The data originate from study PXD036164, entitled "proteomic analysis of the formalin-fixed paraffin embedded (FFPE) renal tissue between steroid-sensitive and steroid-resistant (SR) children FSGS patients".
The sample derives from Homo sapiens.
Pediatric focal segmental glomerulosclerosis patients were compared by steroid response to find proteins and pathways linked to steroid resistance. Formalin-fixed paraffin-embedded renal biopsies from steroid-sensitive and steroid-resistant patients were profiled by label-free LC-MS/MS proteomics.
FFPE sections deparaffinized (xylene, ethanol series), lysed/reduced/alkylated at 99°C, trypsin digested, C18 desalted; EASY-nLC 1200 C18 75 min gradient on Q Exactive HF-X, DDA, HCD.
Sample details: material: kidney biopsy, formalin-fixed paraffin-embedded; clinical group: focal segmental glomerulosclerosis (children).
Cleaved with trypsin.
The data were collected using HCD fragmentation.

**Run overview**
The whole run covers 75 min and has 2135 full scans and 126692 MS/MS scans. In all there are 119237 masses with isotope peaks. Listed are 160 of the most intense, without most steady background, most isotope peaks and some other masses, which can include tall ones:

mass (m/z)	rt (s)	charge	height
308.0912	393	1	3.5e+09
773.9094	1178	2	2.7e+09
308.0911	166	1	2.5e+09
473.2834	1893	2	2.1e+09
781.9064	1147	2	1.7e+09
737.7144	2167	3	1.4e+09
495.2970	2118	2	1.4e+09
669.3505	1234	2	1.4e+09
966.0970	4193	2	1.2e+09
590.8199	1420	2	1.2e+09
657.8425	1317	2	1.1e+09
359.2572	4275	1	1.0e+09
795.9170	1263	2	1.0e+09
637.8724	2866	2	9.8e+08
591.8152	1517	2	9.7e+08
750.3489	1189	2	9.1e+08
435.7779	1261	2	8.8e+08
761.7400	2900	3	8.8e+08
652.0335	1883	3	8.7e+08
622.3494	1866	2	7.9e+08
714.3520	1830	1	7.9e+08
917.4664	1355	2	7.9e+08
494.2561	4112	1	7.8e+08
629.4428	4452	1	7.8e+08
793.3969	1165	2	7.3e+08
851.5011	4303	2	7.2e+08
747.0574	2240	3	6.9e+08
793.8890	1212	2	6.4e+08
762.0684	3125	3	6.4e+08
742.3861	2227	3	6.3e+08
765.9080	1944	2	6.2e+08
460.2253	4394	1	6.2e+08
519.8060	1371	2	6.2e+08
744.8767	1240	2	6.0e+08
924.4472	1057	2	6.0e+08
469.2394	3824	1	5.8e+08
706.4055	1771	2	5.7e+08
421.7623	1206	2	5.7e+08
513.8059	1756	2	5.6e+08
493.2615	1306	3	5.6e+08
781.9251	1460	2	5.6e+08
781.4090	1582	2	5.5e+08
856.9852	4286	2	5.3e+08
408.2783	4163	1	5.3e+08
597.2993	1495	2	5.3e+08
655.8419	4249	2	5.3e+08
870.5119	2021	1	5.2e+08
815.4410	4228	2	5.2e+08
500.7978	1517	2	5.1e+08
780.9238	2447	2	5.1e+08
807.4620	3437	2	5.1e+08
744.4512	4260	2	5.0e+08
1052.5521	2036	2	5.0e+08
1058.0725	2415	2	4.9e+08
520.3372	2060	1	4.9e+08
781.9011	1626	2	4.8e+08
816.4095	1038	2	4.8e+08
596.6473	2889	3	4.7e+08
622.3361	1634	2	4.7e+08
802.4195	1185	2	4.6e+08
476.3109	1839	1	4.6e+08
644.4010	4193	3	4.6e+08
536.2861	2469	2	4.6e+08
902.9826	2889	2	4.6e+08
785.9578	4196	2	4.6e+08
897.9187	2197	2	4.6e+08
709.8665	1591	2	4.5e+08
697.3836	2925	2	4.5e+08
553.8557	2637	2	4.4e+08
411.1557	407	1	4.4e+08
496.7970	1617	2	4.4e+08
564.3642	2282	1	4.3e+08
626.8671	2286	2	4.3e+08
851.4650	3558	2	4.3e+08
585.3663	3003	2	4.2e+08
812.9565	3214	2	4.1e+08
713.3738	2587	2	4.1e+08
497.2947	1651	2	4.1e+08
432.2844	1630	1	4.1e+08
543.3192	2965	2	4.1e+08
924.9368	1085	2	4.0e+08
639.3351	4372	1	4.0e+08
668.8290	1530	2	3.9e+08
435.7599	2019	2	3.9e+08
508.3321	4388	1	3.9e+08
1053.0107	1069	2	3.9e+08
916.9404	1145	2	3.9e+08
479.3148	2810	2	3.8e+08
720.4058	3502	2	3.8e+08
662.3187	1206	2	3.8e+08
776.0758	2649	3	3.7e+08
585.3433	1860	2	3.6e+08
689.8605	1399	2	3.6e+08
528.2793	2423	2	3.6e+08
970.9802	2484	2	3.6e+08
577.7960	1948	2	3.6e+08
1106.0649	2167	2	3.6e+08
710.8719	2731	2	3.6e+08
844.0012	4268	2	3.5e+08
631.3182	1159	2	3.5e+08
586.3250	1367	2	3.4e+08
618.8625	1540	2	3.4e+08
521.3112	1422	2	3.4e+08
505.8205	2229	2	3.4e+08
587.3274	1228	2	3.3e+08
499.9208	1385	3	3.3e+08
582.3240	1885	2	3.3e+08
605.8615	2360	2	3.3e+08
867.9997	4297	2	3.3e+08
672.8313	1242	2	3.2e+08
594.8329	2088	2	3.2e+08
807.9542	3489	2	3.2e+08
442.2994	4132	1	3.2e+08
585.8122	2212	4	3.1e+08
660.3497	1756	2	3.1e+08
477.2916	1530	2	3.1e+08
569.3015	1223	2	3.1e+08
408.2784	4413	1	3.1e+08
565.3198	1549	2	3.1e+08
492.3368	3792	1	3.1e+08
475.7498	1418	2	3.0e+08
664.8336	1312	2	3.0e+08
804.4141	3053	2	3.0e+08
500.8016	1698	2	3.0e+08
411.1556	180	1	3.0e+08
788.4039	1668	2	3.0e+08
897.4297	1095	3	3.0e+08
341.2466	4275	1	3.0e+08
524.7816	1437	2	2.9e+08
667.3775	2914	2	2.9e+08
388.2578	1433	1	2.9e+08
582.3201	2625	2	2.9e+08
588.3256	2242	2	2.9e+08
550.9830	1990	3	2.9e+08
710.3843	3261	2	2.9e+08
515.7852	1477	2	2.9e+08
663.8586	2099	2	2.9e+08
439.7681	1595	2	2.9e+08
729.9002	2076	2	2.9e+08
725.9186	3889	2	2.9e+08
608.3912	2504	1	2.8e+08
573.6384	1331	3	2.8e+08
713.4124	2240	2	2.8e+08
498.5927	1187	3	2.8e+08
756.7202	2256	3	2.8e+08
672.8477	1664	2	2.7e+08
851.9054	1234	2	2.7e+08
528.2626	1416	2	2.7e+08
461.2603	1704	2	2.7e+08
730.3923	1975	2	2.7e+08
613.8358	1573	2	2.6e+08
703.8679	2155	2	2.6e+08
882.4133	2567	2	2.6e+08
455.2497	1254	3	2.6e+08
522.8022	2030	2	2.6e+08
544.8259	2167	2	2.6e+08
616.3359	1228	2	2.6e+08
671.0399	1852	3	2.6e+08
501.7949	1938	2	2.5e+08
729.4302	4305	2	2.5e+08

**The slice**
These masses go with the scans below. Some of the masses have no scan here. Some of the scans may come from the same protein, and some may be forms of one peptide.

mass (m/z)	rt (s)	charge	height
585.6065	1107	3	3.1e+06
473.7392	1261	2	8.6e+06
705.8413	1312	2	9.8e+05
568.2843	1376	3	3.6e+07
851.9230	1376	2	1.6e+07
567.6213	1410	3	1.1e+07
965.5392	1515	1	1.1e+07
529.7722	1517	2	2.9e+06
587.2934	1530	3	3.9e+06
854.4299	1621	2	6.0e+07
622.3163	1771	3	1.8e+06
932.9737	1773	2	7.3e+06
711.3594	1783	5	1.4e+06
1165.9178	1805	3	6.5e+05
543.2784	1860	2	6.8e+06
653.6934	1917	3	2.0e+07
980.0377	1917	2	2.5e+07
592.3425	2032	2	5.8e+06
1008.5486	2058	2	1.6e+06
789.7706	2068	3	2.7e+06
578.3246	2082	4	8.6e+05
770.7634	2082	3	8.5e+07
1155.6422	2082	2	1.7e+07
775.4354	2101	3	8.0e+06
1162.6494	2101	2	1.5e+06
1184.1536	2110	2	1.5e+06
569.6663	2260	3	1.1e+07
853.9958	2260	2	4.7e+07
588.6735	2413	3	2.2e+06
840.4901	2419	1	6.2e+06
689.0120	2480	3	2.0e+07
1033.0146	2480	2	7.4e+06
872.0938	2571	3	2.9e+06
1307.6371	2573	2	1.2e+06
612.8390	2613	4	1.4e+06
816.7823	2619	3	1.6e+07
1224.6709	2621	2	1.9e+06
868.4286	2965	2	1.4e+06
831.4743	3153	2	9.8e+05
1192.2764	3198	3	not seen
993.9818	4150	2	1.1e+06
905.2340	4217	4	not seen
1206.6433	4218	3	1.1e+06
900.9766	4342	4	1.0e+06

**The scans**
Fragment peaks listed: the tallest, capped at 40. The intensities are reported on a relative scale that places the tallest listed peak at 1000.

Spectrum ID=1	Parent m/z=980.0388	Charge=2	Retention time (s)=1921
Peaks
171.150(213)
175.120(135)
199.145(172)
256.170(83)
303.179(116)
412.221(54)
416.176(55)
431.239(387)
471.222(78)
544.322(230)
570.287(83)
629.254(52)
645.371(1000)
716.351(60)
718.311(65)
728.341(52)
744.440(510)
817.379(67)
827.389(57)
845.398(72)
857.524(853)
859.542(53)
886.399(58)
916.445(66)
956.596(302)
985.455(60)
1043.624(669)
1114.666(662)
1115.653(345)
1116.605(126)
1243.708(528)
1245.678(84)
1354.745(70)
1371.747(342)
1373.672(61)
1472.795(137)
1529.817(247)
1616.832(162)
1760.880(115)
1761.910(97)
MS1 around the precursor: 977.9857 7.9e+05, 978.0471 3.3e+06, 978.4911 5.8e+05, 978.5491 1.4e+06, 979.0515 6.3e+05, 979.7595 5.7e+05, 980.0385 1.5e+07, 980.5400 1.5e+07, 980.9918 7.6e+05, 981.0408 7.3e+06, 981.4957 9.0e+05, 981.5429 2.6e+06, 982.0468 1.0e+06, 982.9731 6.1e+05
First choice: VVGSSGTQEASVLVTIQQR [near certain]
Protein: Basement membrane-specific heparan sulfate proteoglycan core protein (HSPG2, P98160)
Identified fragments:
171.150	a2
175.120	y1
199.145	b2
256.170	b3
303.179	y2
412.221	b5-18
416.176	internal GTQE
431.239	y3
544.322	y4
570.287	b7-18
645.371	y5
716.351	b8
744.440	y6
827.389	b9-18
845.398	b9
857.524	y7
916.445	b10
956.596	y8
985.455	b11-18
1043.624	y9
1114.666	y10
1243.708	y11
1354.745	y12-17
1371.747	y12
1472.795	y13
1529.817	y14

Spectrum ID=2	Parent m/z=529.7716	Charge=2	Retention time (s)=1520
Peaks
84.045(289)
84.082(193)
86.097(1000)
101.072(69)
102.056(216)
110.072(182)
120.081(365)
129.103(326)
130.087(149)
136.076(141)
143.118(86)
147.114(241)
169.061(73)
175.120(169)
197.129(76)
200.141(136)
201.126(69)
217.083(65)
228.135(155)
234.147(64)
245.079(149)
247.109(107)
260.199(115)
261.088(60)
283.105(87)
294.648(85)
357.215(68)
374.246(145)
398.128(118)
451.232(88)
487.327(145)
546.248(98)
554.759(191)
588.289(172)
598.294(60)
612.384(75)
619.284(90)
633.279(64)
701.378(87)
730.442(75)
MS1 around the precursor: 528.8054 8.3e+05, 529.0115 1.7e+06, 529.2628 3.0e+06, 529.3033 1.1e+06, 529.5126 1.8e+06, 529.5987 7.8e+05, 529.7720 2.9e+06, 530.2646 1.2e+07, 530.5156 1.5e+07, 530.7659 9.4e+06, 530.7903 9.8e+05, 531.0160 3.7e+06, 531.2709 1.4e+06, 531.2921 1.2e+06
First choice: N(deam)ELLHFER [near certain]
Protein: Basement membrane-specific heparan sulfate proteoglycan core protein (HSPG2, P98160)
Identified fragments:
84.045	imm E-18
86.097	imm L/I
102.056	imm E
110.072	imm H
120.081	imm F
175.120	y1
217.083	a2
245.079	b2
294.648	y4^2+
451.232	y3
588.289	y4
701.378	y5

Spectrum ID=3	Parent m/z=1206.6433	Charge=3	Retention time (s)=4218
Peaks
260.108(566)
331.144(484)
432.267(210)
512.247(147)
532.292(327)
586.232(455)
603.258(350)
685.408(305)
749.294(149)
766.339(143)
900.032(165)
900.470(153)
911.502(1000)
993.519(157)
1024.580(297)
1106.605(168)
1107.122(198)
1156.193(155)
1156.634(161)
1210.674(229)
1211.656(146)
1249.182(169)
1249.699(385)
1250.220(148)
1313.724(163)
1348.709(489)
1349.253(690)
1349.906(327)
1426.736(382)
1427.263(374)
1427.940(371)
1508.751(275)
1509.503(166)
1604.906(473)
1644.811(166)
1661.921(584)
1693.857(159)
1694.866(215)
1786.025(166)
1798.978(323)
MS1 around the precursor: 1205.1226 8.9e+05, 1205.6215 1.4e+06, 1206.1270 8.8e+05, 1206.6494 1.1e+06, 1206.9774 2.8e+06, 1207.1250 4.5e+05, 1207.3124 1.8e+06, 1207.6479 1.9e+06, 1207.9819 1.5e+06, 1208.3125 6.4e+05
First choice: C(cam)VASNAYGVAQSVVNLSVHGPPTVSVLPEGPVWVK [very likely]
Protein: Basement membrane-specific heparan sulfate proteoglycan core protein (HSPG2, P98160)
Identified fragments:
260.108	b2
331.144	b3
432.267	y3
586.232	b6-17
603.258	b6
685.408	y6
749.294	b7-17
911.502	y8
1024.580	y9
1106.605	y21^2+
1210.674	y11
1249.182	y24^2+
1604.906	y15
1661.921	y16
1798.978	y17

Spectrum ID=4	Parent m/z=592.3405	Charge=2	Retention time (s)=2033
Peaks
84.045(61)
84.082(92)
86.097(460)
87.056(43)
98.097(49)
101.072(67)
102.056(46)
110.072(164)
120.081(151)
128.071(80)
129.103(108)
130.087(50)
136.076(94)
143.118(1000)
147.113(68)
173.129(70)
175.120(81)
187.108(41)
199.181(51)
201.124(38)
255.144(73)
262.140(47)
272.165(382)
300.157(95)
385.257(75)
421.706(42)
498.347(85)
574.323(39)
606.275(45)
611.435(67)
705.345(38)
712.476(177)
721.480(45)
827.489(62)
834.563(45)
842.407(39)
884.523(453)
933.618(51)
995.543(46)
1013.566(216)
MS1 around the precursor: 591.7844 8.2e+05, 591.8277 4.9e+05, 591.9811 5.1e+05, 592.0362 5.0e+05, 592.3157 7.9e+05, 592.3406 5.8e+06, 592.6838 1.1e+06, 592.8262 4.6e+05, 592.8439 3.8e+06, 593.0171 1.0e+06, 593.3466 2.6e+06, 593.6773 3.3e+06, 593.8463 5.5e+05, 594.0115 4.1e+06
First choice: (cam)-LEGDTLIIPR [very likely]
Protein: Basement membrane-specific heparan sulfate proteoglycan core protein (HSPG2, P98160)
Identified fragments:
84.045	imm E-18
86.097	imm L/I
102.056	imm E
143.118	a1
175.120	y1
255.144	y2-17
272.165	a2
300.157	b2
385.257	y3
498.347	y4
611.435	y5
712.476	y6
827.489	y7
884.523	y8
995.543	y9-18
1013.566	y9

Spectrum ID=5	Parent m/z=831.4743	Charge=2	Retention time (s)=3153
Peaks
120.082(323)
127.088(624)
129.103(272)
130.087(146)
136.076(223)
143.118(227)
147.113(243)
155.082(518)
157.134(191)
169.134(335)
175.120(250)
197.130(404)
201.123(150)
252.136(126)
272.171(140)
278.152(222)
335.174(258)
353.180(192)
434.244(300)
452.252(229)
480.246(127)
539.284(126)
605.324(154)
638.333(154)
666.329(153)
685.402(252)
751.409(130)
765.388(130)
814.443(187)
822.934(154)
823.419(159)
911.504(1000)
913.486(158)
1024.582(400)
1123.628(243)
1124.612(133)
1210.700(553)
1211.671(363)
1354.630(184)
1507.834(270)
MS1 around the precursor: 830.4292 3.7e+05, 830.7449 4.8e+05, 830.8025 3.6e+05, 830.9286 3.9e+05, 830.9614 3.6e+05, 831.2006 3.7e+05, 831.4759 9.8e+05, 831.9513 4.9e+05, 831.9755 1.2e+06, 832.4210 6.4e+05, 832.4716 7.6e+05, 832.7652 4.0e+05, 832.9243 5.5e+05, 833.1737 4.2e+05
Relative to scan 3, this peptide measures about 1955.97 Da lighter. The peaks in common include that scan's y6, y8, y9 and y11.
First choice: GPPTVSVLPEGPVWVK [near certain]
Protein: Basement membrane-specific heparan sulfate proteoglycan core protein (HSPG2, P98160)
Identified fragments:
127.088	a2
129.103	y1-18
130.087	y1-17
147.113	y1
155.082	b2
169.134	internal PV-28
197.130	internal PV
201.123	internal TV
252.136	b3
335.174	b4-18
353.180	b4
434.244	b5-18
452.252	b5
480.246	internal PEGPV
539.284	b6
666.329	internal PEGPVW
685.402	y6
814.443	y7
911.504	y8
1024.582	y9
1210.700	y11
1507.834	y14

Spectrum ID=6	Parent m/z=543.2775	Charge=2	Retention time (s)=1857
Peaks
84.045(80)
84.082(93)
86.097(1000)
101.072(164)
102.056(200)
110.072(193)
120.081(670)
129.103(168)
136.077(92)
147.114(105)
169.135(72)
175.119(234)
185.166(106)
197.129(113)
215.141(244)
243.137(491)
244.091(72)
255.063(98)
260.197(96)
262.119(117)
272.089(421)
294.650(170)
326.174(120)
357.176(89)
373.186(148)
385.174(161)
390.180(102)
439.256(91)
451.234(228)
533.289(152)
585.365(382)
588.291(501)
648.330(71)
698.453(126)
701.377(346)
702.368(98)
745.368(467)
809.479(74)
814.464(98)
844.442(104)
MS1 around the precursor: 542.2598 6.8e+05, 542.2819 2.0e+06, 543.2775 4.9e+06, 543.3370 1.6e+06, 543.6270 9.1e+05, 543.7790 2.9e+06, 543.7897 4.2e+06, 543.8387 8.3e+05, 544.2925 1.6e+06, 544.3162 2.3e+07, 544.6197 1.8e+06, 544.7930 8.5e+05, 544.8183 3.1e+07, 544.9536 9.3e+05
Compared with scan 2, the neutral mass is about 27.01 Da heavier. Shared peaks include that scan's y1, y3, y4, y4^2+ and y5. Moved by the same mass: that scan's b2 to 272.089.
First choice: (fo)-NELLHFER [likely]
Protein: Basement membrane-specific heparan sulfate proteoglycan core protein (HSPG2, P98160), if the peptide is right
Identified fragments:
84.045	imm E-18
86.097	imm L/I
102.056	imm E
110.072	imm H
120.081	imm F
175.119	y1
215.141	internal EL-28
243.137	internal EL
244.091	a2
255.063	b2-17
272.089	b2
294.650	y4^2+
357.176	a3
385.174	b3
451.234	y3
588.291	y4
701.377	y5
814.464	y6

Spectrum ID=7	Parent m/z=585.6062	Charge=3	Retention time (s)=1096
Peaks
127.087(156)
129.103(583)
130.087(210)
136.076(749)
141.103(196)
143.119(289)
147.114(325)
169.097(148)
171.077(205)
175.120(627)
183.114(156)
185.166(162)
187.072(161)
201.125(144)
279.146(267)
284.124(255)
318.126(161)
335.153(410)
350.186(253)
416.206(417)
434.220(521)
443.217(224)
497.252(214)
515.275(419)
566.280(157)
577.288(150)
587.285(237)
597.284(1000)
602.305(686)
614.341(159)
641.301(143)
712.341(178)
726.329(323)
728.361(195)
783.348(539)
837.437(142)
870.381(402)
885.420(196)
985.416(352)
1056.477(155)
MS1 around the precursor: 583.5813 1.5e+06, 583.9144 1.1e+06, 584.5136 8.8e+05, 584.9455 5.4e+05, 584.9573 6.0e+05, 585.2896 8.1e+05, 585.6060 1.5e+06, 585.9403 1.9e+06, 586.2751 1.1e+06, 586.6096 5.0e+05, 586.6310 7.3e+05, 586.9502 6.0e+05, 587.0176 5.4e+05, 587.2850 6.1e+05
First choice: (fo)-LHHVSPADSGEYVC(cam)R [very likely]
Protein: Basement membrane-specific heparan sulfate proteoglycan core protein (HSPG2, P98160)
Identified fragments:
136.076	imm Y
141.103	internal PA-28
169.097	internal PA
175.120	y1
187.072	internal AD
279.146	b2
284.124	internal PAD
318.126	y2-17
335.153	y2
350.186	b6^2+
416.206	b3
434.220	y3
443.217	b8^2+
515.275	b4
597.284	y4
602.305	b5
726.329	y5
783.348	y6
870.381	y7
885.420	b8
985.416	y8

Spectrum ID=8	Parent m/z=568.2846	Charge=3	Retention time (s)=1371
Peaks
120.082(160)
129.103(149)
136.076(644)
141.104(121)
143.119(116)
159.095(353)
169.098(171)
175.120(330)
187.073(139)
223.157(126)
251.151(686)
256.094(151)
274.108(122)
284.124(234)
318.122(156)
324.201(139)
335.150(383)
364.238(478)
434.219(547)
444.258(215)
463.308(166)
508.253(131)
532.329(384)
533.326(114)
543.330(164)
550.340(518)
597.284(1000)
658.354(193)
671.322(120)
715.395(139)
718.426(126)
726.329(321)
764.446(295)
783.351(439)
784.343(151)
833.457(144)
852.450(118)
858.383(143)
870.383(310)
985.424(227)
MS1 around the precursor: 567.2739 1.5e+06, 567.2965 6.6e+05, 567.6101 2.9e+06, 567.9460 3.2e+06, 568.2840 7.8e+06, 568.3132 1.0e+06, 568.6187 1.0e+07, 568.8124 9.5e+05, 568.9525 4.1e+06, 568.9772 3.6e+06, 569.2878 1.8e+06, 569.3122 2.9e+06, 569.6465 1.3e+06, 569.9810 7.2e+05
First choice: LHLVSPADSGEYVC(cam)R [near certain]
Protein: Basement membrane-specific heparan sulfate proteoglycan core protein (HSPG2, P98160)
Identified fragments:
136.076	imm Y
141.104	internal PA-28
169.098	internal PA
175.120	y1
187.073	internal AD
223.157	a2
251.151	b2
284.124	internal PAD
318.122	y2-17
324.201	b6^2+
335.150	y2
364.238	b3
434.219	y3
463.308	b4
532.329	b5-18
550.340	b5
597.284	y4
718.426	b7
726.329	y5
783.351	y6
833.457	b8
870.383	y7
985.424	y8

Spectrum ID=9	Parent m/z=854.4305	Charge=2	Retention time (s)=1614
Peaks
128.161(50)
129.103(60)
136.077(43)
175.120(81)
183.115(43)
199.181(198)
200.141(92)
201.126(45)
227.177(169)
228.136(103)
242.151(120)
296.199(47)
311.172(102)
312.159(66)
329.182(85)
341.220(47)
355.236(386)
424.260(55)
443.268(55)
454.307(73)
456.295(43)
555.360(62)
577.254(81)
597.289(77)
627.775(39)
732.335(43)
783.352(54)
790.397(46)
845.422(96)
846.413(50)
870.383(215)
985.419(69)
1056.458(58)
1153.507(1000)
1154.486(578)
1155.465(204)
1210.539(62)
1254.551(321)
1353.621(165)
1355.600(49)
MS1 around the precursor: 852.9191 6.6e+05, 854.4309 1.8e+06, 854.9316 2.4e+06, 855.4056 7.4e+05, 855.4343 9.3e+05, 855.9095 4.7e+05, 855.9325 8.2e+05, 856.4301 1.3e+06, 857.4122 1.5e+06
First choice: LLQVTPADSGEYVC(cam)R [near certain]
Protein: Basement membrane-specific heparan sulfate proteoglycan core protein (HSPG2, P98160)
Identified fragments:
136.077	imm Y
175.120	y1
183.115	internal VT-18
199.181	a2
200.141	internal QV-28
201.126	internal VT
227.177	b2
228.136	internal QV
242.151	internal LQ
311.172	internal QVT-18
329.182	internal QVT
341.220	internal LQV
355.236	b3
454.307	b4
555.360	b5
577.254	y10^2+
597.289	y4
627.775	y11^2+
732.335	y13-18^2+
783.352	y6
845.422	parent-18^2+
870.383	y7
985.419	y8
1056.458	y9
1153.507	y10
1254.551	y11
1353.621	y12

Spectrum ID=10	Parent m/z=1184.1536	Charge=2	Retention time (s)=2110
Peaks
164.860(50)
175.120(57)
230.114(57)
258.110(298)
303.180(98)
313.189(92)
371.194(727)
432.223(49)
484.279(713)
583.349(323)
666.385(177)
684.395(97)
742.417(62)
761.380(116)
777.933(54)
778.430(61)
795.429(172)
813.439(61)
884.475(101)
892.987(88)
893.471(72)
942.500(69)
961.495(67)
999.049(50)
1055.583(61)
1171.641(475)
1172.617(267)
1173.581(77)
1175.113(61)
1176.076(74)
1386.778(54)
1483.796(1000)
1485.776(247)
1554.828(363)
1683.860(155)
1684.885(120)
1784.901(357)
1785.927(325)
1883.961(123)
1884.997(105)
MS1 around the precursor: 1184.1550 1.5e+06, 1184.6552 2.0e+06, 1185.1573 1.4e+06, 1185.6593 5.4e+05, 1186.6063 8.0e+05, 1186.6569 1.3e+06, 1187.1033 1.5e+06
First choice: (cam)-AELLVTEAPSKPITVTVEEQR [likely]
Protein: Basement membrane-specific heparan sulfate proteoglycan core protein (HSPG2, P98160), if the peptide is right
Identified fragments:
175.120	y1
230.114	a2
258.110	b2
303.180	y2
313.189	internal PSK
371.194	b3
432.223	y3
484.279	b4
583.349	b5
666.385	b6-18
684.395	b6
742.417	y13^2+
761.380	y6
777.933	y14^2+
778.430	y14^2+ isotope
795.429	b7-18
813.439	b7
884.475	b8
892.987	y16^2+
942.500	y17^2+
961.495	y8
999.049	y18^2+
1055.583	y19^2+
1171.641	y10
1386.778	y12
1483.796	y13
1554.828	y14

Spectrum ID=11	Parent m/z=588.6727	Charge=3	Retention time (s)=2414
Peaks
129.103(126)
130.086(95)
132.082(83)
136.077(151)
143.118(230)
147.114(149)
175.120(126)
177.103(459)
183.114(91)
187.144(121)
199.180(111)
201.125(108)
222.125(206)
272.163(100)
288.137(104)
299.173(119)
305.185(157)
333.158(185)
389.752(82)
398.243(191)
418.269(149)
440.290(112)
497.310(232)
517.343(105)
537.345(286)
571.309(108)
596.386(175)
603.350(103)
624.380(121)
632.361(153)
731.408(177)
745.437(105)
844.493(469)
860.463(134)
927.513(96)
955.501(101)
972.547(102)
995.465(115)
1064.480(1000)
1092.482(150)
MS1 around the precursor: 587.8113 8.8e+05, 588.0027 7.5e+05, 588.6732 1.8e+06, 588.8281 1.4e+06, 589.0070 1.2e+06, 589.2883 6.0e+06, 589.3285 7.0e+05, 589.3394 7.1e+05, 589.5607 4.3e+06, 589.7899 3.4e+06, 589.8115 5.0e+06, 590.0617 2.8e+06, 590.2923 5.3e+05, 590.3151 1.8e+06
First choice: (cam)-IQVVVLSASDASPPPVK [likely]
Protein: Basement membrane-specific heparan sulfate proteoglycan core protein (HSPG2, P98160), if the peptide is right
Identified fragments:
129.103	y1-18
130.086	y1-17
143.118	a1
147.114	y1
272.163	internal LSA
299.173	b2
398.243	b3
440.290	y4
497.310	b4
537.345	y5
596.386	b5
624.380	y6

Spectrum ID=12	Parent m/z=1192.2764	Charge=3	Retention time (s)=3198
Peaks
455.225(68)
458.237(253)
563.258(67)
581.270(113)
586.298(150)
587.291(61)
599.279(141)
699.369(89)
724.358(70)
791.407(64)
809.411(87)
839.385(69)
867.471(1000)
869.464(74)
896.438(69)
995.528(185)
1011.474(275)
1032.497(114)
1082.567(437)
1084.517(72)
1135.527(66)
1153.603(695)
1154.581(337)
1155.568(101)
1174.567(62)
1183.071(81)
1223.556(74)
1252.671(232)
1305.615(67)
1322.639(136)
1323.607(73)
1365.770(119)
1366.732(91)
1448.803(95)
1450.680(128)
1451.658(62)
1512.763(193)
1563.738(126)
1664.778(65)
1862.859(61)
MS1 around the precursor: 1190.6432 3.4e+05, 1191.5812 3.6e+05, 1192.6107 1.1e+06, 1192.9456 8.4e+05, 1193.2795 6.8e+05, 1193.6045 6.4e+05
First choice: TAGPQGSPLSDPDVQITGNNIM(ox)LVASQPALQGPER [near certain]
Protein: Basement membrane-specific heparan sulfate proteoglycan core protein (HSPG2, P98160)
Identified fragments:
455.225	b5
458.237	y4
581.270	b7-18
586.298	y5
599.279	b7
699.369	y6
791.407	b9-18
809.411	b9
867.471	y8
896.438	b10
995.528	y9
1011.474	b11
1082.567	y10
1153.603	y11
1223.556	b13
1252.671	y12
1305.615	b14-17
1322.639	b14
1365.770	y13
1450.680	b15
1512.763	y14
1563.738	b16

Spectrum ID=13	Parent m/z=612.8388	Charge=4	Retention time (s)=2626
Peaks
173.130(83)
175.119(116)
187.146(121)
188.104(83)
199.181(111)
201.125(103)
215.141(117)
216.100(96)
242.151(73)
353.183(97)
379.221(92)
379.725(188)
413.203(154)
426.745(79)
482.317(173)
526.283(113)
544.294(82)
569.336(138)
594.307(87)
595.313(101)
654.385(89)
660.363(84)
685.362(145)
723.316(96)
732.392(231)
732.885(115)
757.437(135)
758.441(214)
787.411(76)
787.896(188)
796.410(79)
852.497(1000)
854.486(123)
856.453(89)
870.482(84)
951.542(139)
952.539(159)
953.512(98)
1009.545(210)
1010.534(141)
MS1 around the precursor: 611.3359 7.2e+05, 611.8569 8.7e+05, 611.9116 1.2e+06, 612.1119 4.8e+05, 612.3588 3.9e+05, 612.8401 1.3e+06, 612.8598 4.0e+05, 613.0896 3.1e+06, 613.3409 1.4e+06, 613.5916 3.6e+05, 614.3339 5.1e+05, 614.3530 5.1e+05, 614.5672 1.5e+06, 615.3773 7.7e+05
First choice: ETSLIVTIQGSGSSHVPSVSPPIR [very likely]
Protein: Basement membrane-specific heparan sulfate proteoglycan core protein (HSPG2, P98160)
Identified fragments:
173.130	internal SL-28
175.119	y1
201.125	internal SL
242.151	internal IQ
413.203	b4-18
426.745	y8^2+
482.317	y4
526.283	b5-18
544.294	b5
569.336	y5
660.363	y13^2+
732.392	y15^2+
787.411	y16-18^2+
787.896	y16-17^2+
796.410	y16^2+
852.497	y8
1009.545	y20^2+

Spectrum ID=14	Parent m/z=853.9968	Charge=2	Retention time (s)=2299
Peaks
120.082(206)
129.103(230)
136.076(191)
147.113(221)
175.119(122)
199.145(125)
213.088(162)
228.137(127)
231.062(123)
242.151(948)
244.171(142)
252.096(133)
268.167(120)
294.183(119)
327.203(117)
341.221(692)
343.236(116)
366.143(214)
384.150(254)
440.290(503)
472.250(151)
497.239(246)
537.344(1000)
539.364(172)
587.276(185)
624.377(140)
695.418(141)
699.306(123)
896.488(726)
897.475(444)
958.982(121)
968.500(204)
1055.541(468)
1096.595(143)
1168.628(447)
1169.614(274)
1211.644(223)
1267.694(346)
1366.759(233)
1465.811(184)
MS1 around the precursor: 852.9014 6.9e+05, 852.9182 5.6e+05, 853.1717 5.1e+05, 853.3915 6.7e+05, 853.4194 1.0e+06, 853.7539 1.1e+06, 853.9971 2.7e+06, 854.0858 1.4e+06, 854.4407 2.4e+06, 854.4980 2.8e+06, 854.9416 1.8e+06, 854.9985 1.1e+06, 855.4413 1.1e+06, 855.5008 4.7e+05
First choice: IQVVVLSASDASPPPVK [near certain]
Protein: Basement membrane-specific heparan sulfate proteoglycan core protein (HSPG2, P98160)
Identified fragments:
129.103	y1-18
147.113	y1
199.145	internal VV
228.137	internal QV
242.151	b2
294.183	internal PPV
327.203	internal QVV
341.221	b3
343.236	y3
440.290	b4
537.344	y5
539.364	b5
624.377	y6
695.418	y7
897.475	y9
968.500	y10
1055.541	y11
1168.628	y12
1267.694	b13
1366.759	y14

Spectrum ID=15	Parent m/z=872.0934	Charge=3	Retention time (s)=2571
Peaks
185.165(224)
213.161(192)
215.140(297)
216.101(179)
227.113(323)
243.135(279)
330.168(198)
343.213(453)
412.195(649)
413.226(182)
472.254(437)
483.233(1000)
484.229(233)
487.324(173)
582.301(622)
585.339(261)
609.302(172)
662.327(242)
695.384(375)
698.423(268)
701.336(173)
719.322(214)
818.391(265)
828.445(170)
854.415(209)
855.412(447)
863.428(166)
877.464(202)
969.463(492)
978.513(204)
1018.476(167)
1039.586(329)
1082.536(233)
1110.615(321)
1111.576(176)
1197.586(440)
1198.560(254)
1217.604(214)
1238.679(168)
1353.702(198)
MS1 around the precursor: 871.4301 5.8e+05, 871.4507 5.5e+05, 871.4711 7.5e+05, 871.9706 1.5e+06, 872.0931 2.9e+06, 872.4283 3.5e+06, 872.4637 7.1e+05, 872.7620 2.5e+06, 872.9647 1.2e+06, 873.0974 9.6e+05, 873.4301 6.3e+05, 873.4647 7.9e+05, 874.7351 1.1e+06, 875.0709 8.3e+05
First choice: IESSSSQVAEGQTLDLNC(cam)LVAGQAH [near certain]
Protein: Basement membrane-specific heparan sulfate proteoglycan core protein (HSPG2, P98160)
Identified fragments:
185.165	internal LV-28
213.161	internal LV
215.140	a2
227.113	y2
243.135	b2
330.168	b3
412.195	y4
483.233	y5
582.301	y6
695.384	y7
719.322	b7
818.391	b8
854.415	y16-18^2+
855.412	y8
863.428	y16^2+
969.463	y9
1018.476	b10
1082.536	y10
1197.586	y11

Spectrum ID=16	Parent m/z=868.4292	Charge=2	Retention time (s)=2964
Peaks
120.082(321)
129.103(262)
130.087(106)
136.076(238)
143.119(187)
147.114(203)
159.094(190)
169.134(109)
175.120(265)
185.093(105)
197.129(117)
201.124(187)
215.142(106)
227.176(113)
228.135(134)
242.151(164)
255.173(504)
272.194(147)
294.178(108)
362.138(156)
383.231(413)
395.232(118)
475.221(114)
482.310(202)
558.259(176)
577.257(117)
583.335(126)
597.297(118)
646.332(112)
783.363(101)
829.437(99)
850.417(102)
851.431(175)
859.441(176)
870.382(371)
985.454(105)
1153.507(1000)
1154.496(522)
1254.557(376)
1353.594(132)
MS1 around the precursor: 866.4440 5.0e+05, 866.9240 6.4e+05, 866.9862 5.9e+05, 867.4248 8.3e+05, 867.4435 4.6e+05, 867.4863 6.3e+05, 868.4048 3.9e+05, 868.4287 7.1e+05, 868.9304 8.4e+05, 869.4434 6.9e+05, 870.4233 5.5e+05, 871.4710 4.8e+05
First choice: (fo)-LLQVTPADSGEYVC(cam)R [long shot]
Protein: Basement membrane-specific heparan sulfate proteoglycan core protein (HSPG2, P98160), if the peptide is right
Identified fragments:
136.076	imm Y
175.120	y1
201.124	internal VT
227.176	a2
228.135	internal QV
242.151	internal LQ
255.173	b2
383.231	b3
482.310	b4
577.257	y10^2+
597.297	y4
783.363	y6
870.382	y7
1153.507	y10
1254.557	y11
1353.594	y12

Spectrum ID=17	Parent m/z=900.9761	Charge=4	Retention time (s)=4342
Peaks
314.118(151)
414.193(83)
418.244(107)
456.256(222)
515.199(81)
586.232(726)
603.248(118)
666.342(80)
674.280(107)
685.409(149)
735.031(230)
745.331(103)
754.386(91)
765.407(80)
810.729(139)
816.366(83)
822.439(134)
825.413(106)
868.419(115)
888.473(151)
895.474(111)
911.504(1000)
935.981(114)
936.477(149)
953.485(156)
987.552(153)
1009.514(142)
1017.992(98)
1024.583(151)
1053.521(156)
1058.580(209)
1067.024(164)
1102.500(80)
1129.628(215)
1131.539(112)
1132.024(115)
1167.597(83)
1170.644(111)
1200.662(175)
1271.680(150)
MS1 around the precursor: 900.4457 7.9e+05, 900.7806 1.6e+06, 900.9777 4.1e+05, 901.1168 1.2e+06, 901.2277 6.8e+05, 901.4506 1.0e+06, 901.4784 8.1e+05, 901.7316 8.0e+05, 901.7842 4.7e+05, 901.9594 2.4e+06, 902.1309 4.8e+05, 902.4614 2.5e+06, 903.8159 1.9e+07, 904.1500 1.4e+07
First choice: C(pyrocam)VASNAYGVAQSVVNLSVHGPPTVSVLPEGPVWVK [toss-up]
Protein: Basement membrane-specific heparan sulfate proteoglycan core protein (HSPG2, P98160), if the peptide is right
Identified fragments:
314.118	b3
456.256	y8^2+
515.199	b5
586.232	b6
685.409	y6
911.504	y8
1024.583	y9

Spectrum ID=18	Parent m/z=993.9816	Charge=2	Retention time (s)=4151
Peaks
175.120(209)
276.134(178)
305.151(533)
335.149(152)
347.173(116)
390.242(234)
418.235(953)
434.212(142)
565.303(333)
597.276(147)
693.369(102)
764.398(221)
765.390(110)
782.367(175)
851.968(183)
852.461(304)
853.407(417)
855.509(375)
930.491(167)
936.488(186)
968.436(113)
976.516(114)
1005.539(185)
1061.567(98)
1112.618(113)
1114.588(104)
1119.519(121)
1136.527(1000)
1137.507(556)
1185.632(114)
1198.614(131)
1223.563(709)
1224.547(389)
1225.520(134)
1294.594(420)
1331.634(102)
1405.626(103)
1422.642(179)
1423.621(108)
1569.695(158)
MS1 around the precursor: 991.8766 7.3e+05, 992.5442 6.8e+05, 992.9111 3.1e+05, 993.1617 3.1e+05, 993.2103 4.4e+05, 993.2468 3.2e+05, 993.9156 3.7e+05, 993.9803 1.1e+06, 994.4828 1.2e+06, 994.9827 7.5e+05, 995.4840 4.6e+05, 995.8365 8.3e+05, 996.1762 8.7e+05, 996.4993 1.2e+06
First choice: (fo)-LYIFQASPADAGQYVC(cam)R [very likely]
Protein: Basement membrane-specific heparan sulfate proteoglycan core protein (HSPG2, P98160)
Identified fragments:
175.120	y1
276.134	internal FQ
305.151	b2
335.149	y2
347.173	internal FQA
390.242	a3
418.235	b3
434.212	y3
565.303	b4
597.276	y4
693.369	b5
764.398	b6
782.367	y6
853.407	y7
930.491	b8-18
968.436	y8
1136.527	y10
1223.563	y11
1294.594	y12
1405.626	y13-17
1422.642	y13
1569.695	y14

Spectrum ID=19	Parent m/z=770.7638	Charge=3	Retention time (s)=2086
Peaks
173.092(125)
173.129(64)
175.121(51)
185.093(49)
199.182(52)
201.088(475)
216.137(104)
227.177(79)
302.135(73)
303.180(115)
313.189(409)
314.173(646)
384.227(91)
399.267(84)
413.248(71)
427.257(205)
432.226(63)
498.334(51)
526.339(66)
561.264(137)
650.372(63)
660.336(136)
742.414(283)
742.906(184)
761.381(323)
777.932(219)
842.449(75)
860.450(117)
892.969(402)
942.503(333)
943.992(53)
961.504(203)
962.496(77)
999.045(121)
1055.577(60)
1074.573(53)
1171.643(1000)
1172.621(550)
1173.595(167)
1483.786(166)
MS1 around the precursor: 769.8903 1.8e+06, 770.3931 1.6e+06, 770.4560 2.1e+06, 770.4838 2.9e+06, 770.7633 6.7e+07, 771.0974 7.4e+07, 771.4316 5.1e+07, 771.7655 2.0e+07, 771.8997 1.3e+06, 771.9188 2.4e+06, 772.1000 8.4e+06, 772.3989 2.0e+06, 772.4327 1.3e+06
First choice: AELLVTEAPSKPITVTVEEQR [near certain]
Protein: Basement membrane-specific heparan sulfate proteoglycan core protein (HSPG2, P98160)
Identified fragments:
173.092	a2
175.121	y1
185.093	internal PS
199.182	internal LL-28
201.088	b2
216.137	internal SK
227.177	internal LL
302.135	internal TEA
303.180	y2
313.189	internal PSK
314.173	b3
384.227	internal APSK
427.257	b4
432.226	y3
561.264	y4
650.372	y11^2+
660.336	y5
742.414	y13^2+
761.381	y6
777.932	y14^2+
842.449	y15^2+
860.450	y7
892.969	y16^2+
942.503	y17^2+
961.504	y8
999.045	y18^2+
1055.577	y19^2+
1074.573	y9
1171.643	y10
1483.786	y13

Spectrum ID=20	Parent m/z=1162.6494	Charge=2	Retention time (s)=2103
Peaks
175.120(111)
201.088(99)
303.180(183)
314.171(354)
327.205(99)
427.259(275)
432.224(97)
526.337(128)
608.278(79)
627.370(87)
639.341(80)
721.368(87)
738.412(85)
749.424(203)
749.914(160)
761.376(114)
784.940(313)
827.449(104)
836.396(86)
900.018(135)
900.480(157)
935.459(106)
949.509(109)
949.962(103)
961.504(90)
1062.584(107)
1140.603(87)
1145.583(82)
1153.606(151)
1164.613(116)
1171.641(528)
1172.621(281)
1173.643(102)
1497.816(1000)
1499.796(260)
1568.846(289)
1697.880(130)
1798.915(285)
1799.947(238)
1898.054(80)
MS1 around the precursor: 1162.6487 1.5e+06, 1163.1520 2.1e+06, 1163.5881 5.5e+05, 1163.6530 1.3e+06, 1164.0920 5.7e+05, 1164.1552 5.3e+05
Compared with scan 19, this peptide measures about 14.01 Da heavier. Shared peaks include that scan's b3, b4, y1, y2, y3, y6, y8 and y10. Shifted by that mass, divided by the ion's charge: that scan's y13 to 1497.816, y13^2+ to 749.424, y14^2+ to 784.940, y17^2+ to 949.509, y19^2+ to 1062.584.
First choice: AELLVTEAPSK(me)PITVTVEEQR [very likely]
Protein: Basement membrane-specific heparan sulfate proteoglycan core protein (HSPG2, P98160)
Identified fragments:
175.120	y1
201.088	b2
303.180	y2
314.171	b3
327.205	internal PSK(me)
427.259	b4
432.224	y3
526.337	b5
627.370	b6
738.412	b7-18
749.424	y13^2+
761.376	y6
784.940	y14^2+
827.449	b8
949.509	y17^2+
961.504	y8
1062.584	y19^2+
1153.606	y10-18
1171.641	y10
1497.816	y13
1568.846	y14
1697.880	y15
1898.054	y17

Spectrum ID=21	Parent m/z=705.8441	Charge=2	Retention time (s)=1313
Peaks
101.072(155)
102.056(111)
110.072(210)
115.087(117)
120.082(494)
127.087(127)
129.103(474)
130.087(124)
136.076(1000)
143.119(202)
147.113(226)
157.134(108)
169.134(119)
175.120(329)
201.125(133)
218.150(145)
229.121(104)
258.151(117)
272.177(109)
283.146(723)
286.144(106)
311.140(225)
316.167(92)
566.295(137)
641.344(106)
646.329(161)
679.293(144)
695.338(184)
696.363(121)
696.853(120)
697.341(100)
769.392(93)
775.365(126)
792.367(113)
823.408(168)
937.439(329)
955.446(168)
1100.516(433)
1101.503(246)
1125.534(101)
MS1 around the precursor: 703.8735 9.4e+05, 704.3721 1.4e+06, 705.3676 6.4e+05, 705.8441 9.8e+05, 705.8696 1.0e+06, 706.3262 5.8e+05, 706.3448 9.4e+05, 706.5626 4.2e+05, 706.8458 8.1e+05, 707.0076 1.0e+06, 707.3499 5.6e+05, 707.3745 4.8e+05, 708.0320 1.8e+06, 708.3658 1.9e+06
First choice: TPSGLYLGTC(cam)E(cam)R [toss-up]
Protein: Basement membrane-specific heparan sulfate proteoglycan core protein (HSPG2, P98160), if the peptide is right
Identified fragments:
136.076	imm Y
175.120	y1
258.151	a3
286.144	b3
679.293	y5
696.853	parent-18^2+
697.341	parent-17^2+
792.367	y6
937.439	y7-18
955.446	y7
1125.534	y9

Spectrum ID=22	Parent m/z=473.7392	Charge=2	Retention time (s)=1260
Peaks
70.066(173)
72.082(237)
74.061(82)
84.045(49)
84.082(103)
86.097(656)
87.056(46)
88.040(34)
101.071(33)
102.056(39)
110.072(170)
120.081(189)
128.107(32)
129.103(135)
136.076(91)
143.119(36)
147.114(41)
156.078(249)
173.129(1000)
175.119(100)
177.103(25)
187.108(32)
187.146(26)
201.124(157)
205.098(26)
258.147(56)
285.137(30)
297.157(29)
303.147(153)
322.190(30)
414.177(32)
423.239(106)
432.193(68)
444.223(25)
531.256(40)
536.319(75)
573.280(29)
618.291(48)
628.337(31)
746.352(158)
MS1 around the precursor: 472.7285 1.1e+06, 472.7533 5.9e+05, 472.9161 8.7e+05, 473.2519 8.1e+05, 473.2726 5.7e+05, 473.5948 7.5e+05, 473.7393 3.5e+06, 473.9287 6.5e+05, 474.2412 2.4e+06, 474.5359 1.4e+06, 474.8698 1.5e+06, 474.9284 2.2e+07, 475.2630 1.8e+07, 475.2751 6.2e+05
First choice: SIGASVEFH [near certain]
Protein: Basement membrane-specific heparan sulfate proteoglycan core protein (HSPG2, P98160)
Identified fragments:
72.082	imm V
84.045	imm E-18
86.097	imm L/I
102.056	imm E
110.072	imm H
120.081	imm F
156.078	y1
173.129	a2
187.108	internal SV
201.124	b2
258.147	b3
285.137	y2-18
303.147	y2
414.177	y3-18
432.193	y3
531.256	y4
618.291	y5
746.352	y7

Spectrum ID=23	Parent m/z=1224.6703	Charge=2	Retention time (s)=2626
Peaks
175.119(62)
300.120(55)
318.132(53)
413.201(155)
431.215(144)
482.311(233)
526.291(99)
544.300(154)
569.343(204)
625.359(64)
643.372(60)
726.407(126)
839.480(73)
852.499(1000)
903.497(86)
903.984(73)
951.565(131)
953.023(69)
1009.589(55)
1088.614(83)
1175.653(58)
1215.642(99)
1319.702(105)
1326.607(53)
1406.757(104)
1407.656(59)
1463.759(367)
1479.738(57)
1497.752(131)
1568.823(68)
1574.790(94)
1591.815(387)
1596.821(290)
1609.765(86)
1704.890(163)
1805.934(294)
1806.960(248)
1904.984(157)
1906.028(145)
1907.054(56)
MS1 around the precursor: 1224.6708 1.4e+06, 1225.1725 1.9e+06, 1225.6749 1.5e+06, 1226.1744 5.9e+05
The same neutral mass as scan 13, at another charge and at about the same time. Recurring here: scan 13's b5, y1, y4, y5 and y8.
First choice: ETSLIVTIQGSGSSHVPSVSPPIR [near certain]
Protein: Basement membrane-specific heparan sulfate proteoglycan core protein (HSPG2, P98160)
Identified fragments:
175.119	y1
300.120	b3-18
318.132	b3
413.201	b4-18
431.215	b4
482.311	y4
526.291	b5-18
544.300	b5
569.343	y5
625.359	b6-18
643.372	b6
726.407	b7-18
839.480	b8-18
852.499	y8
951.565	y9
953.023	y19^2+
1088.614	y10
1175.653	y11
1215.642	parent-18^2+
1319.702	y13
1406.757	y14
1463.759	y15
1479.738	b15-18
1497.752	b15
1568.823	a16
1574.790	y16-17
1591.815	y16
1596.821	b16
1704.890	y17
1805.934	y18
1904.984	y19

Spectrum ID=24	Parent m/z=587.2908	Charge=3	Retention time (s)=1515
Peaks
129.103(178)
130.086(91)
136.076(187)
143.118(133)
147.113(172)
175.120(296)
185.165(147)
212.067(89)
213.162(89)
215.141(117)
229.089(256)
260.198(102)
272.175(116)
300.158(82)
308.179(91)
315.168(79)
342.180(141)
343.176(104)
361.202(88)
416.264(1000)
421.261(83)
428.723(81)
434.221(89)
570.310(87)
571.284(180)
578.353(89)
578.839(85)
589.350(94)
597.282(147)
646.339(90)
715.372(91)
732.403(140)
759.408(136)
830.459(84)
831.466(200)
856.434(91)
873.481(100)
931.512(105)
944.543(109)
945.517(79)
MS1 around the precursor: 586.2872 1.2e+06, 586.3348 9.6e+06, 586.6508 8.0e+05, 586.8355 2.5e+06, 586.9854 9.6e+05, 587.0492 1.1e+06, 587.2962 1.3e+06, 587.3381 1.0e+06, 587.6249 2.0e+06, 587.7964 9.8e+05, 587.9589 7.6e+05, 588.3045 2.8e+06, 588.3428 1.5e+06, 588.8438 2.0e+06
First choice: (cam)-LHLVSPADSGEYVC(cam)R [long shot] or LH(cam)LVSPADSGEYVC(cam)R [long shot]
The fragments leave the site open.
Protein: Basement membrane-specific heparan sulfate proteoglycan core protein (HSPG2, P98160), if the peptide is right
Identified fragments for the first candidate:
136.076	imm Y
143.118	a1
175.120	y1
421.261	b3
434.221	y3
589.350	b5-18
597.282	y4

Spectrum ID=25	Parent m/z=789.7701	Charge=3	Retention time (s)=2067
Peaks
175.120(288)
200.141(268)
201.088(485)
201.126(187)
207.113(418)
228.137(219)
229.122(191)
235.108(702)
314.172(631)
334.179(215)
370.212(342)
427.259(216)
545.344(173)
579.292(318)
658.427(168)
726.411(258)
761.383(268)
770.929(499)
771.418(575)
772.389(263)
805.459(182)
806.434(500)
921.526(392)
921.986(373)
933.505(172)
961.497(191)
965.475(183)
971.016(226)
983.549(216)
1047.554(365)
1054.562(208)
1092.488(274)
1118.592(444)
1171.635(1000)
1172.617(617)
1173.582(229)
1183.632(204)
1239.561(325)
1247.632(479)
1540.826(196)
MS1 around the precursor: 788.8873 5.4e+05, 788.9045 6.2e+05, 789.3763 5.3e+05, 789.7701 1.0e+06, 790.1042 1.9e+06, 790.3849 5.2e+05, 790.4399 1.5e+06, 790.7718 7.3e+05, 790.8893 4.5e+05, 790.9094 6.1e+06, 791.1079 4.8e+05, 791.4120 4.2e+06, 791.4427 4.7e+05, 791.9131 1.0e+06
First choice: AELLVTEAPSK(cam)PITVTVEEQR [toss-up]
Protein: Basement membrane-specific heparan sulfate proteoglycan core protein (HSPG2, P98160), if the peptide is right
Identified fragments:
175.120	y1
201.088	b2
314.172	b3
370.212	internal PSK(cam)
427.259	b4
761.383	y6
770.929	y13^2+
806.434	y14^2+
961.497	y8
971.016	y17^2+
1171.635	y10
1540.826	y13

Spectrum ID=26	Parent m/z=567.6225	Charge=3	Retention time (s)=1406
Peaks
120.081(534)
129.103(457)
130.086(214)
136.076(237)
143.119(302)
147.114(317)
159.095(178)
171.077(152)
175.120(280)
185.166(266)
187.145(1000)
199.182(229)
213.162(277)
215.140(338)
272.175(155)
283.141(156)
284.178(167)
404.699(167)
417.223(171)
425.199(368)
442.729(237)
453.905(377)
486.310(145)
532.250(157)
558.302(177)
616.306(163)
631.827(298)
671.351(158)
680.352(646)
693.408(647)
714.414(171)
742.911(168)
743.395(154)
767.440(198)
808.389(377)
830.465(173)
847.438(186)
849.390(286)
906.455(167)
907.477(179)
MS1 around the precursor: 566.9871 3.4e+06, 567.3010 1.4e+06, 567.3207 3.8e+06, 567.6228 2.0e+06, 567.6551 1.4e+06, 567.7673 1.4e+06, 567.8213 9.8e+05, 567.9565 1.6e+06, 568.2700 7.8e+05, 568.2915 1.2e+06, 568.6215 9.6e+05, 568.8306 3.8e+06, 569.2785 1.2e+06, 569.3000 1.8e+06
First choice: unidentified

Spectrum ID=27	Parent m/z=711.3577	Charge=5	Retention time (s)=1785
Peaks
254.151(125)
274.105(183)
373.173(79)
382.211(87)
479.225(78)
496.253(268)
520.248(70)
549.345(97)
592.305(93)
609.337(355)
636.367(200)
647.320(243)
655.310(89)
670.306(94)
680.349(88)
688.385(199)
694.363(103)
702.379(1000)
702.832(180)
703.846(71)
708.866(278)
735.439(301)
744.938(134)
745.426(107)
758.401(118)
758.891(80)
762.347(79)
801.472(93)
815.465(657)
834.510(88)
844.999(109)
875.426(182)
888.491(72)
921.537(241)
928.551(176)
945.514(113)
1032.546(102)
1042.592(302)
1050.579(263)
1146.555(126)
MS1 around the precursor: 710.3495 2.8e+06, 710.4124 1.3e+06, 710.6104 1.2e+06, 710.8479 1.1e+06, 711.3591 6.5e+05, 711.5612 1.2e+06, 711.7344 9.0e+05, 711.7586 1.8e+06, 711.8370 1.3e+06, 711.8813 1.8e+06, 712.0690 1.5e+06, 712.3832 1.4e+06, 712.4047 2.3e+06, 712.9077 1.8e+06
First choice: IEPSSSHVAEGQTLDLNC(cam)VVPGQAH(cam)AQVTWHK [long shot] or IEPSSSHVAEGQTLDLNC(cam)VVPGQAHAQVTWH(cam)K [long shot]
The fragments leave the site open.
Protein: Basement membrane-specific heparan sulfate proteoglycan core protein (HSPG2, P98160), if the peptide is right
Identified fragments for the first candidate:
592.305	y15^3+
708.866	y12^2+
758.401	y13^2+

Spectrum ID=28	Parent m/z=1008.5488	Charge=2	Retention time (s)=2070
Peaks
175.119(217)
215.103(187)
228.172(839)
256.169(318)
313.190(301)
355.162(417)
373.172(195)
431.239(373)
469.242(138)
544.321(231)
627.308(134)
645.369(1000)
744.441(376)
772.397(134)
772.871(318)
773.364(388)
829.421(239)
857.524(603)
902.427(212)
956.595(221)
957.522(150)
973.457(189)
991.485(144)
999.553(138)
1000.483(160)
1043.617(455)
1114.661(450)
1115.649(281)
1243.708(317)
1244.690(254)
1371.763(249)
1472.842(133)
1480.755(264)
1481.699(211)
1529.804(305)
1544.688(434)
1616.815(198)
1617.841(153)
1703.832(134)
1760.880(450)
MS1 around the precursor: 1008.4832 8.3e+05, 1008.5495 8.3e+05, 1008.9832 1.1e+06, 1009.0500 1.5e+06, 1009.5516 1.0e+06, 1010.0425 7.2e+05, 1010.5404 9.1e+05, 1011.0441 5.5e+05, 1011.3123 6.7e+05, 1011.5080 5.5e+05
Against scan 1, this peptide measures about 57.02 Da heavier. Recurring here: that scan's y6, y7, y8, y9, y10, y11, y12 and y14. Moved by the same mass: scan 1's b2 to 256.169, b3 to 313.190, b9 to 902.427, b10 to 973.457.
First choice: (cam)-VVGSSGTQEASVLVTIQQR [toss-up]
Protein: Basement membrane-specific heparan sulfate proteoglycan core protein (HSPG2, P98160), if the peptide is right
Identified fragments:
175.119	y1
228.172	a2
256.169	b2
313.190	b3
431.239	y3
469.242	b5-18
544.321	y4
627.308	b7-18
645.369	y5
744.441	y6
857.524	y7
902.427	b9
956.595	y8
973.457	b10
999.553	parent-18^2+
1043.617	y9
1114.661	y10
1243.708	y11
1371.763	y12
1529.804	y14

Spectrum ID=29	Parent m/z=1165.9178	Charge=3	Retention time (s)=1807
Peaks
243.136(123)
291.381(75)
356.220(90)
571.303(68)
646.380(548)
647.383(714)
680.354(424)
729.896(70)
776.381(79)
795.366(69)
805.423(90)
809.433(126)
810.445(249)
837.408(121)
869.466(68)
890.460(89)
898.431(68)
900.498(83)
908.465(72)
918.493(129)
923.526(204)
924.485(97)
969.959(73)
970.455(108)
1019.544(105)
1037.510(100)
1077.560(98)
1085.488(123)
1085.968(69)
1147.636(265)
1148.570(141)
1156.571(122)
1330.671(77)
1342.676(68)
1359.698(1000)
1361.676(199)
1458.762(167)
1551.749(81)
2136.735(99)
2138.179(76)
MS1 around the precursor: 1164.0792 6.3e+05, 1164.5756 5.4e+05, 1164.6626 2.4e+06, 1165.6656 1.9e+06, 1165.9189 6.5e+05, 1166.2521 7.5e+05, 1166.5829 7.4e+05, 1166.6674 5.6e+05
First choice: IEPSSSHVAEGQTLDLNC(cam)VVPGQAHAQVTWHK [very likely]
Protein: Basement membrane-specific heparan sulfate proteoglycan core protein (HSPG2, P98160)
Identified fragments:
243.136	b2
571.303	y4
680.354	y12^2+
729.896	y13^2+
776.381	b15^2+
837.408	b8
869.466	y7
890.460	b9-18
908.465	b9
969.959	b18^2+
970.455	b18^2+ isotope
1037.510	b10
1077.560	y9
1342.676	y12-17
1359.698	y12
1458.762	y13
1551.749	b15

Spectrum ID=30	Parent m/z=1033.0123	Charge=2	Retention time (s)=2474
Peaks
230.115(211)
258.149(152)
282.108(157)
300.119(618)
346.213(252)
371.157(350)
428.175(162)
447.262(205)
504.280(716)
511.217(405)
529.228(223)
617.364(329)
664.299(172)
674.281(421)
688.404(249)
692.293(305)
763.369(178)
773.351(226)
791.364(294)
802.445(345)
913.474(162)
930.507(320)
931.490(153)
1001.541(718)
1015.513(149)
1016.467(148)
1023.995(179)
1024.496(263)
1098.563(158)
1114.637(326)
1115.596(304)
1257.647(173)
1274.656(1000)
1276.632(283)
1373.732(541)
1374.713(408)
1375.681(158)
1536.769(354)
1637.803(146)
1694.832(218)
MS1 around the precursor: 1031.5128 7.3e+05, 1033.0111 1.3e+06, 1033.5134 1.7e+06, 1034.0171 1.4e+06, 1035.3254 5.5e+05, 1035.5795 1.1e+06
First choice: PSDAGTYVC(cam)LAQNALGTAQK [near certain]
Protein: Basement membrane-specific heparan sulfate proteoglycan core protein (HSPG2, P98160)
Identified fragments:
230.115	internal AGT
258.149	y2-17
282.108	b3-18
300.119	b3
346.213	y3
371.157	b4
428.175	b5
447.262	y4
504.280	y5
511.217	b6-18
529.228	b6
617.364	y6
664.299	a7
674.281	b7-18
688.404	y7
692.293	b7
763.369	a8
773.351	b8-18
791.364	b8
802.445	y8
913.474	y9-17
930.507	y9
1001.541	y10
1023.995	parent-18^2+
1024.496	parent-17^2+
1114.637	y11
1257.647	y12-17
1274.656	y12
1373.732	y13
1536.769	y14
1694.832	y16

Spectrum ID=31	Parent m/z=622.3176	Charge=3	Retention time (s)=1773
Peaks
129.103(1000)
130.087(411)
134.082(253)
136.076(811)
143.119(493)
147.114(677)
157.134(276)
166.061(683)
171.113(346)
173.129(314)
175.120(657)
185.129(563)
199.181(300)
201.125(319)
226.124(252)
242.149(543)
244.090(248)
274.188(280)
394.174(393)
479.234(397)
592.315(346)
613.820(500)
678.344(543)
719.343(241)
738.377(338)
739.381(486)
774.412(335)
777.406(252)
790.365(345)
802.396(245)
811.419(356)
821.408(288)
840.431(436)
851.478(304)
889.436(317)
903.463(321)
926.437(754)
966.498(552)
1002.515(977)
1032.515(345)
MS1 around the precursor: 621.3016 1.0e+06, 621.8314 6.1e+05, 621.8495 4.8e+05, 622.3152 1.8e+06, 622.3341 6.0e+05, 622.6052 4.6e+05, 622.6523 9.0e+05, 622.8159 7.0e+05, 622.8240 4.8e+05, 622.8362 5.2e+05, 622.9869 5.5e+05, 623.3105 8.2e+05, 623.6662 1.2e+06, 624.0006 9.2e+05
First choice: (fo)-SQSVRPGADVTFIC(cam)TAK [very likely]
Protein: Basement membrane-specific heparan sulfate proteoglycan core protein (HSPG2, P98160)
Identified fragments:
129.103	y1-18
130.087	y1-17
147.114	y1
201.125	y2-17
244.090	b2
479.234	y4
592.315	y5
739.381	y6
811.419	b8
840.431	y7
926.437	b9

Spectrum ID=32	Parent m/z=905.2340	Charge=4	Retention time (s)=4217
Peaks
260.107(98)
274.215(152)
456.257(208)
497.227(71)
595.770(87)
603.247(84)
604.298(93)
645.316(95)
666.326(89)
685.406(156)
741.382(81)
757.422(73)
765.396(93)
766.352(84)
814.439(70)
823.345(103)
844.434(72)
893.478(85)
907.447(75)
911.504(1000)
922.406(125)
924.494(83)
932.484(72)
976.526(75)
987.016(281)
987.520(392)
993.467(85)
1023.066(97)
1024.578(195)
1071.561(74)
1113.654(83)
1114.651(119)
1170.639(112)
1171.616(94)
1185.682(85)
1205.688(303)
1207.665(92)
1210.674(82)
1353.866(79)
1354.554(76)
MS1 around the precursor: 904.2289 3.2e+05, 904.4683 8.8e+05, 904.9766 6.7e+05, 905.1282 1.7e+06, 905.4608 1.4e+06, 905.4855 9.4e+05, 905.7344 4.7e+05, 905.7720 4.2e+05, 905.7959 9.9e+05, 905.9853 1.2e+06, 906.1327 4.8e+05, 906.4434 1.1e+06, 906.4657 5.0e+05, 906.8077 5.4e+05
Same neutral mass as scan 3, in a different charge state and at about the same time. Recurring here: scan 3's b2, b6, y6, y8, y9 and y11.
First choice: C(cam)VASNAYGVAQSVVNLSVHGPPTVSVLPEGPVWVK [very likely]
Protein: Basement membrane-specific heparan sulfate proteoglycan core protein (HSPG2, P98160)
Identified fragments:
260.107	b2
456.257	y8^2+
603.247	b6
666.326	internal PEGPVW
685.406	y6
814.439	y7
823.345	b8
893.478	y8-18
911.504	y8
922.406	b9
1024.578	y9
1205.688	y23^2+
1210.674	y11

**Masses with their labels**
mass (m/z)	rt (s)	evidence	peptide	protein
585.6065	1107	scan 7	(fo)-LHHVSPADSGEYVC(cam)R	HSPG2
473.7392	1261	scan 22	SIGASVEFH	HSPG2
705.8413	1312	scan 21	TPSGLYLGTC(cam)E(cam)R (only a guess)	HSPG2, if the peptide is right
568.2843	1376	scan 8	LHLVSPADSGEYVC(cam)R	HSPG2
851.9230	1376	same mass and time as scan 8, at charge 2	LHLVSPADSGEYVC(cam)R	HSPG2
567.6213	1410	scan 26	unassigned	-
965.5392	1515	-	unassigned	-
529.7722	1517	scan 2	N(deam)ELLHFER	HSPG2
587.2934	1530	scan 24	(cam)-LHLVSPADSGEYVC(cam)R (only a guess)	HSPG2, if the peptide is right
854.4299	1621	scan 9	LLQVTPADSGEYVC(cam)R	HSPG2
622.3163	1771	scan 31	(fo)-SQSVRPGADVTFIC(cam)TAK	HSPG2
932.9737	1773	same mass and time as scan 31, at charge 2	(fo)-SQSVRPGADVTFIC(cam)TAK	HSPG2
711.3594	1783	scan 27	IEPSSSHVAEGQTLDLNC(cam)VVPGQAH(cam)AQVTWHK (only a guess)	HSPG2, if the peptide is right
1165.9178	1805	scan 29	IEPSSSHVAEGQTLDLNC(cam)VVPGQAHAQVTWHK	HSPG2
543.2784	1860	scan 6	(fo)-NELLHFER (uncertain)	HSPG2, if the peptide is right
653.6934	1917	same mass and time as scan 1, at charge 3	VVGSSGTQEASVLVTIQQR	HSPG2
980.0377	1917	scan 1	VVGSSGTQEASVLVTIQQR	HSPG2
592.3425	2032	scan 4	(cam)-LEGDTLIIPR	HSPG2
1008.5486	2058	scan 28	(cam)-VVGSSGTQEASVLVTIQQR (uncertain)	HSPG2, if the peptide is right
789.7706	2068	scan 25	AELLVTEAPSK(cam)PITVTVEEQR (only a guess)	HSPG2, if the peptide is right
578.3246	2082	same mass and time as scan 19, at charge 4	AELLVTEAPSKPITVTVEEQR	HSPG2
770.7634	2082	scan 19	AELLVTEAPSKPITVTVEEQR	HSPG2
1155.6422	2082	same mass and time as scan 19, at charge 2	AELLVTEAPSKPITVTVEEQR	HSPG2
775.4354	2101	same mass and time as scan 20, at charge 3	AELLVTEAPSK(me)PITVTVEEQR	HSPG2
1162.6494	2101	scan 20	AELLVTEAPSK(me)PITVTVEEQR	HSPG2
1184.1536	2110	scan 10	(cam)-AELLVTEAPSKPITVTVEEQR (uncertain)	HSPG2, if the peptide is right
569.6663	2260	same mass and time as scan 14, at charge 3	IQVVVLSASDASPPPVK	HSPG2
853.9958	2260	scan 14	IQVVVLSASDASPPPVK	HSPG2
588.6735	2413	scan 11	(cam)-IQVVVLSASDASPPPVK (uncertain)	HSPG2, if the peptide is right
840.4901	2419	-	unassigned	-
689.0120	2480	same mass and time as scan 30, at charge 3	PSDAGTYVC(cam)LAQNALGTAQK	HSPG2
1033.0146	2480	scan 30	PSDAGTYVC(cam)LAQNALGTAQK	HSPG2
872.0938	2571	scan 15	IESSSSQVAEGQTLDLNC(cam)LVAGQAH	HSPG2
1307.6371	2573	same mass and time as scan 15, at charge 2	IESSSSQVAEGQTLDLNC(cam)LVAGQAH	HSPG2
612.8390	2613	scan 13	ETSLIVTIQGSGSSHVPSVSPPIR	HSPG2
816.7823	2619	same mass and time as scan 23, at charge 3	ETSLIVTIQGSGSSHVPSVSPPIR	HSPG2
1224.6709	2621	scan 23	ETSLIVTIQGSGSSHVPSVSPPIR	HSPG2
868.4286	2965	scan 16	(fo)-LLQVTPADSGEYVC(cam)R (only a guess)	HSPG2, if the peptide is right
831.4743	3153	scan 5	GPPTVSVLPEGPVWVK	HSPG2
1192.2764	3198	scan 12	TAGPQGSPLSDPDVQITGNNIM(ox)LVASQPALQGPER	HSPG2
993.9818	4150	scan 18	(fo)-LYIFQASPADAGQYVC(cam)R	HSPG2
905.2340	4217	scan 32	C(cam)VASNAYGVAQSVVNLSVHGPPTVSVLPEGPVWVK	HSPG2
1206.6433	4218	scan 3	C(cam)VASNAYGVAQSVVNLSVHGPPTVSVLPEGPVWVK	HSPG2
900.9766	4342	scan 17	C(pyrocam)VASNAYGVAQSVVNLSVHGPPTVSVLPEGPVWVK (only a guess)	HSPG2, if the peptide is right

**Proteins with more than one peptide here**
- Scans 1, 2, 3, 4, 5, 7, 8, 9, 12, 13, 14, 15, 18, 19, 20, 22, 23, 29, 30, 31 and 32: 18 peptides of Basement membrane-specific heparan sulfate proteoglycan core protein (HSPG2, P98160). These scans cover residues 1422-1456, 1759-1796, 2038-2054, 2156-2187, 2296-2312, 2441-2465, 2490-2523, 2610-2633, 2780-2794, 2978-2992, 3091-3125, 3177-3196, 3258-3267, 3347-3354 and 3412-3420 of its 4391 residues. Scans 6, 10, 11, 16, 17, 21, 24, 25, 27 and 28 may belong here too.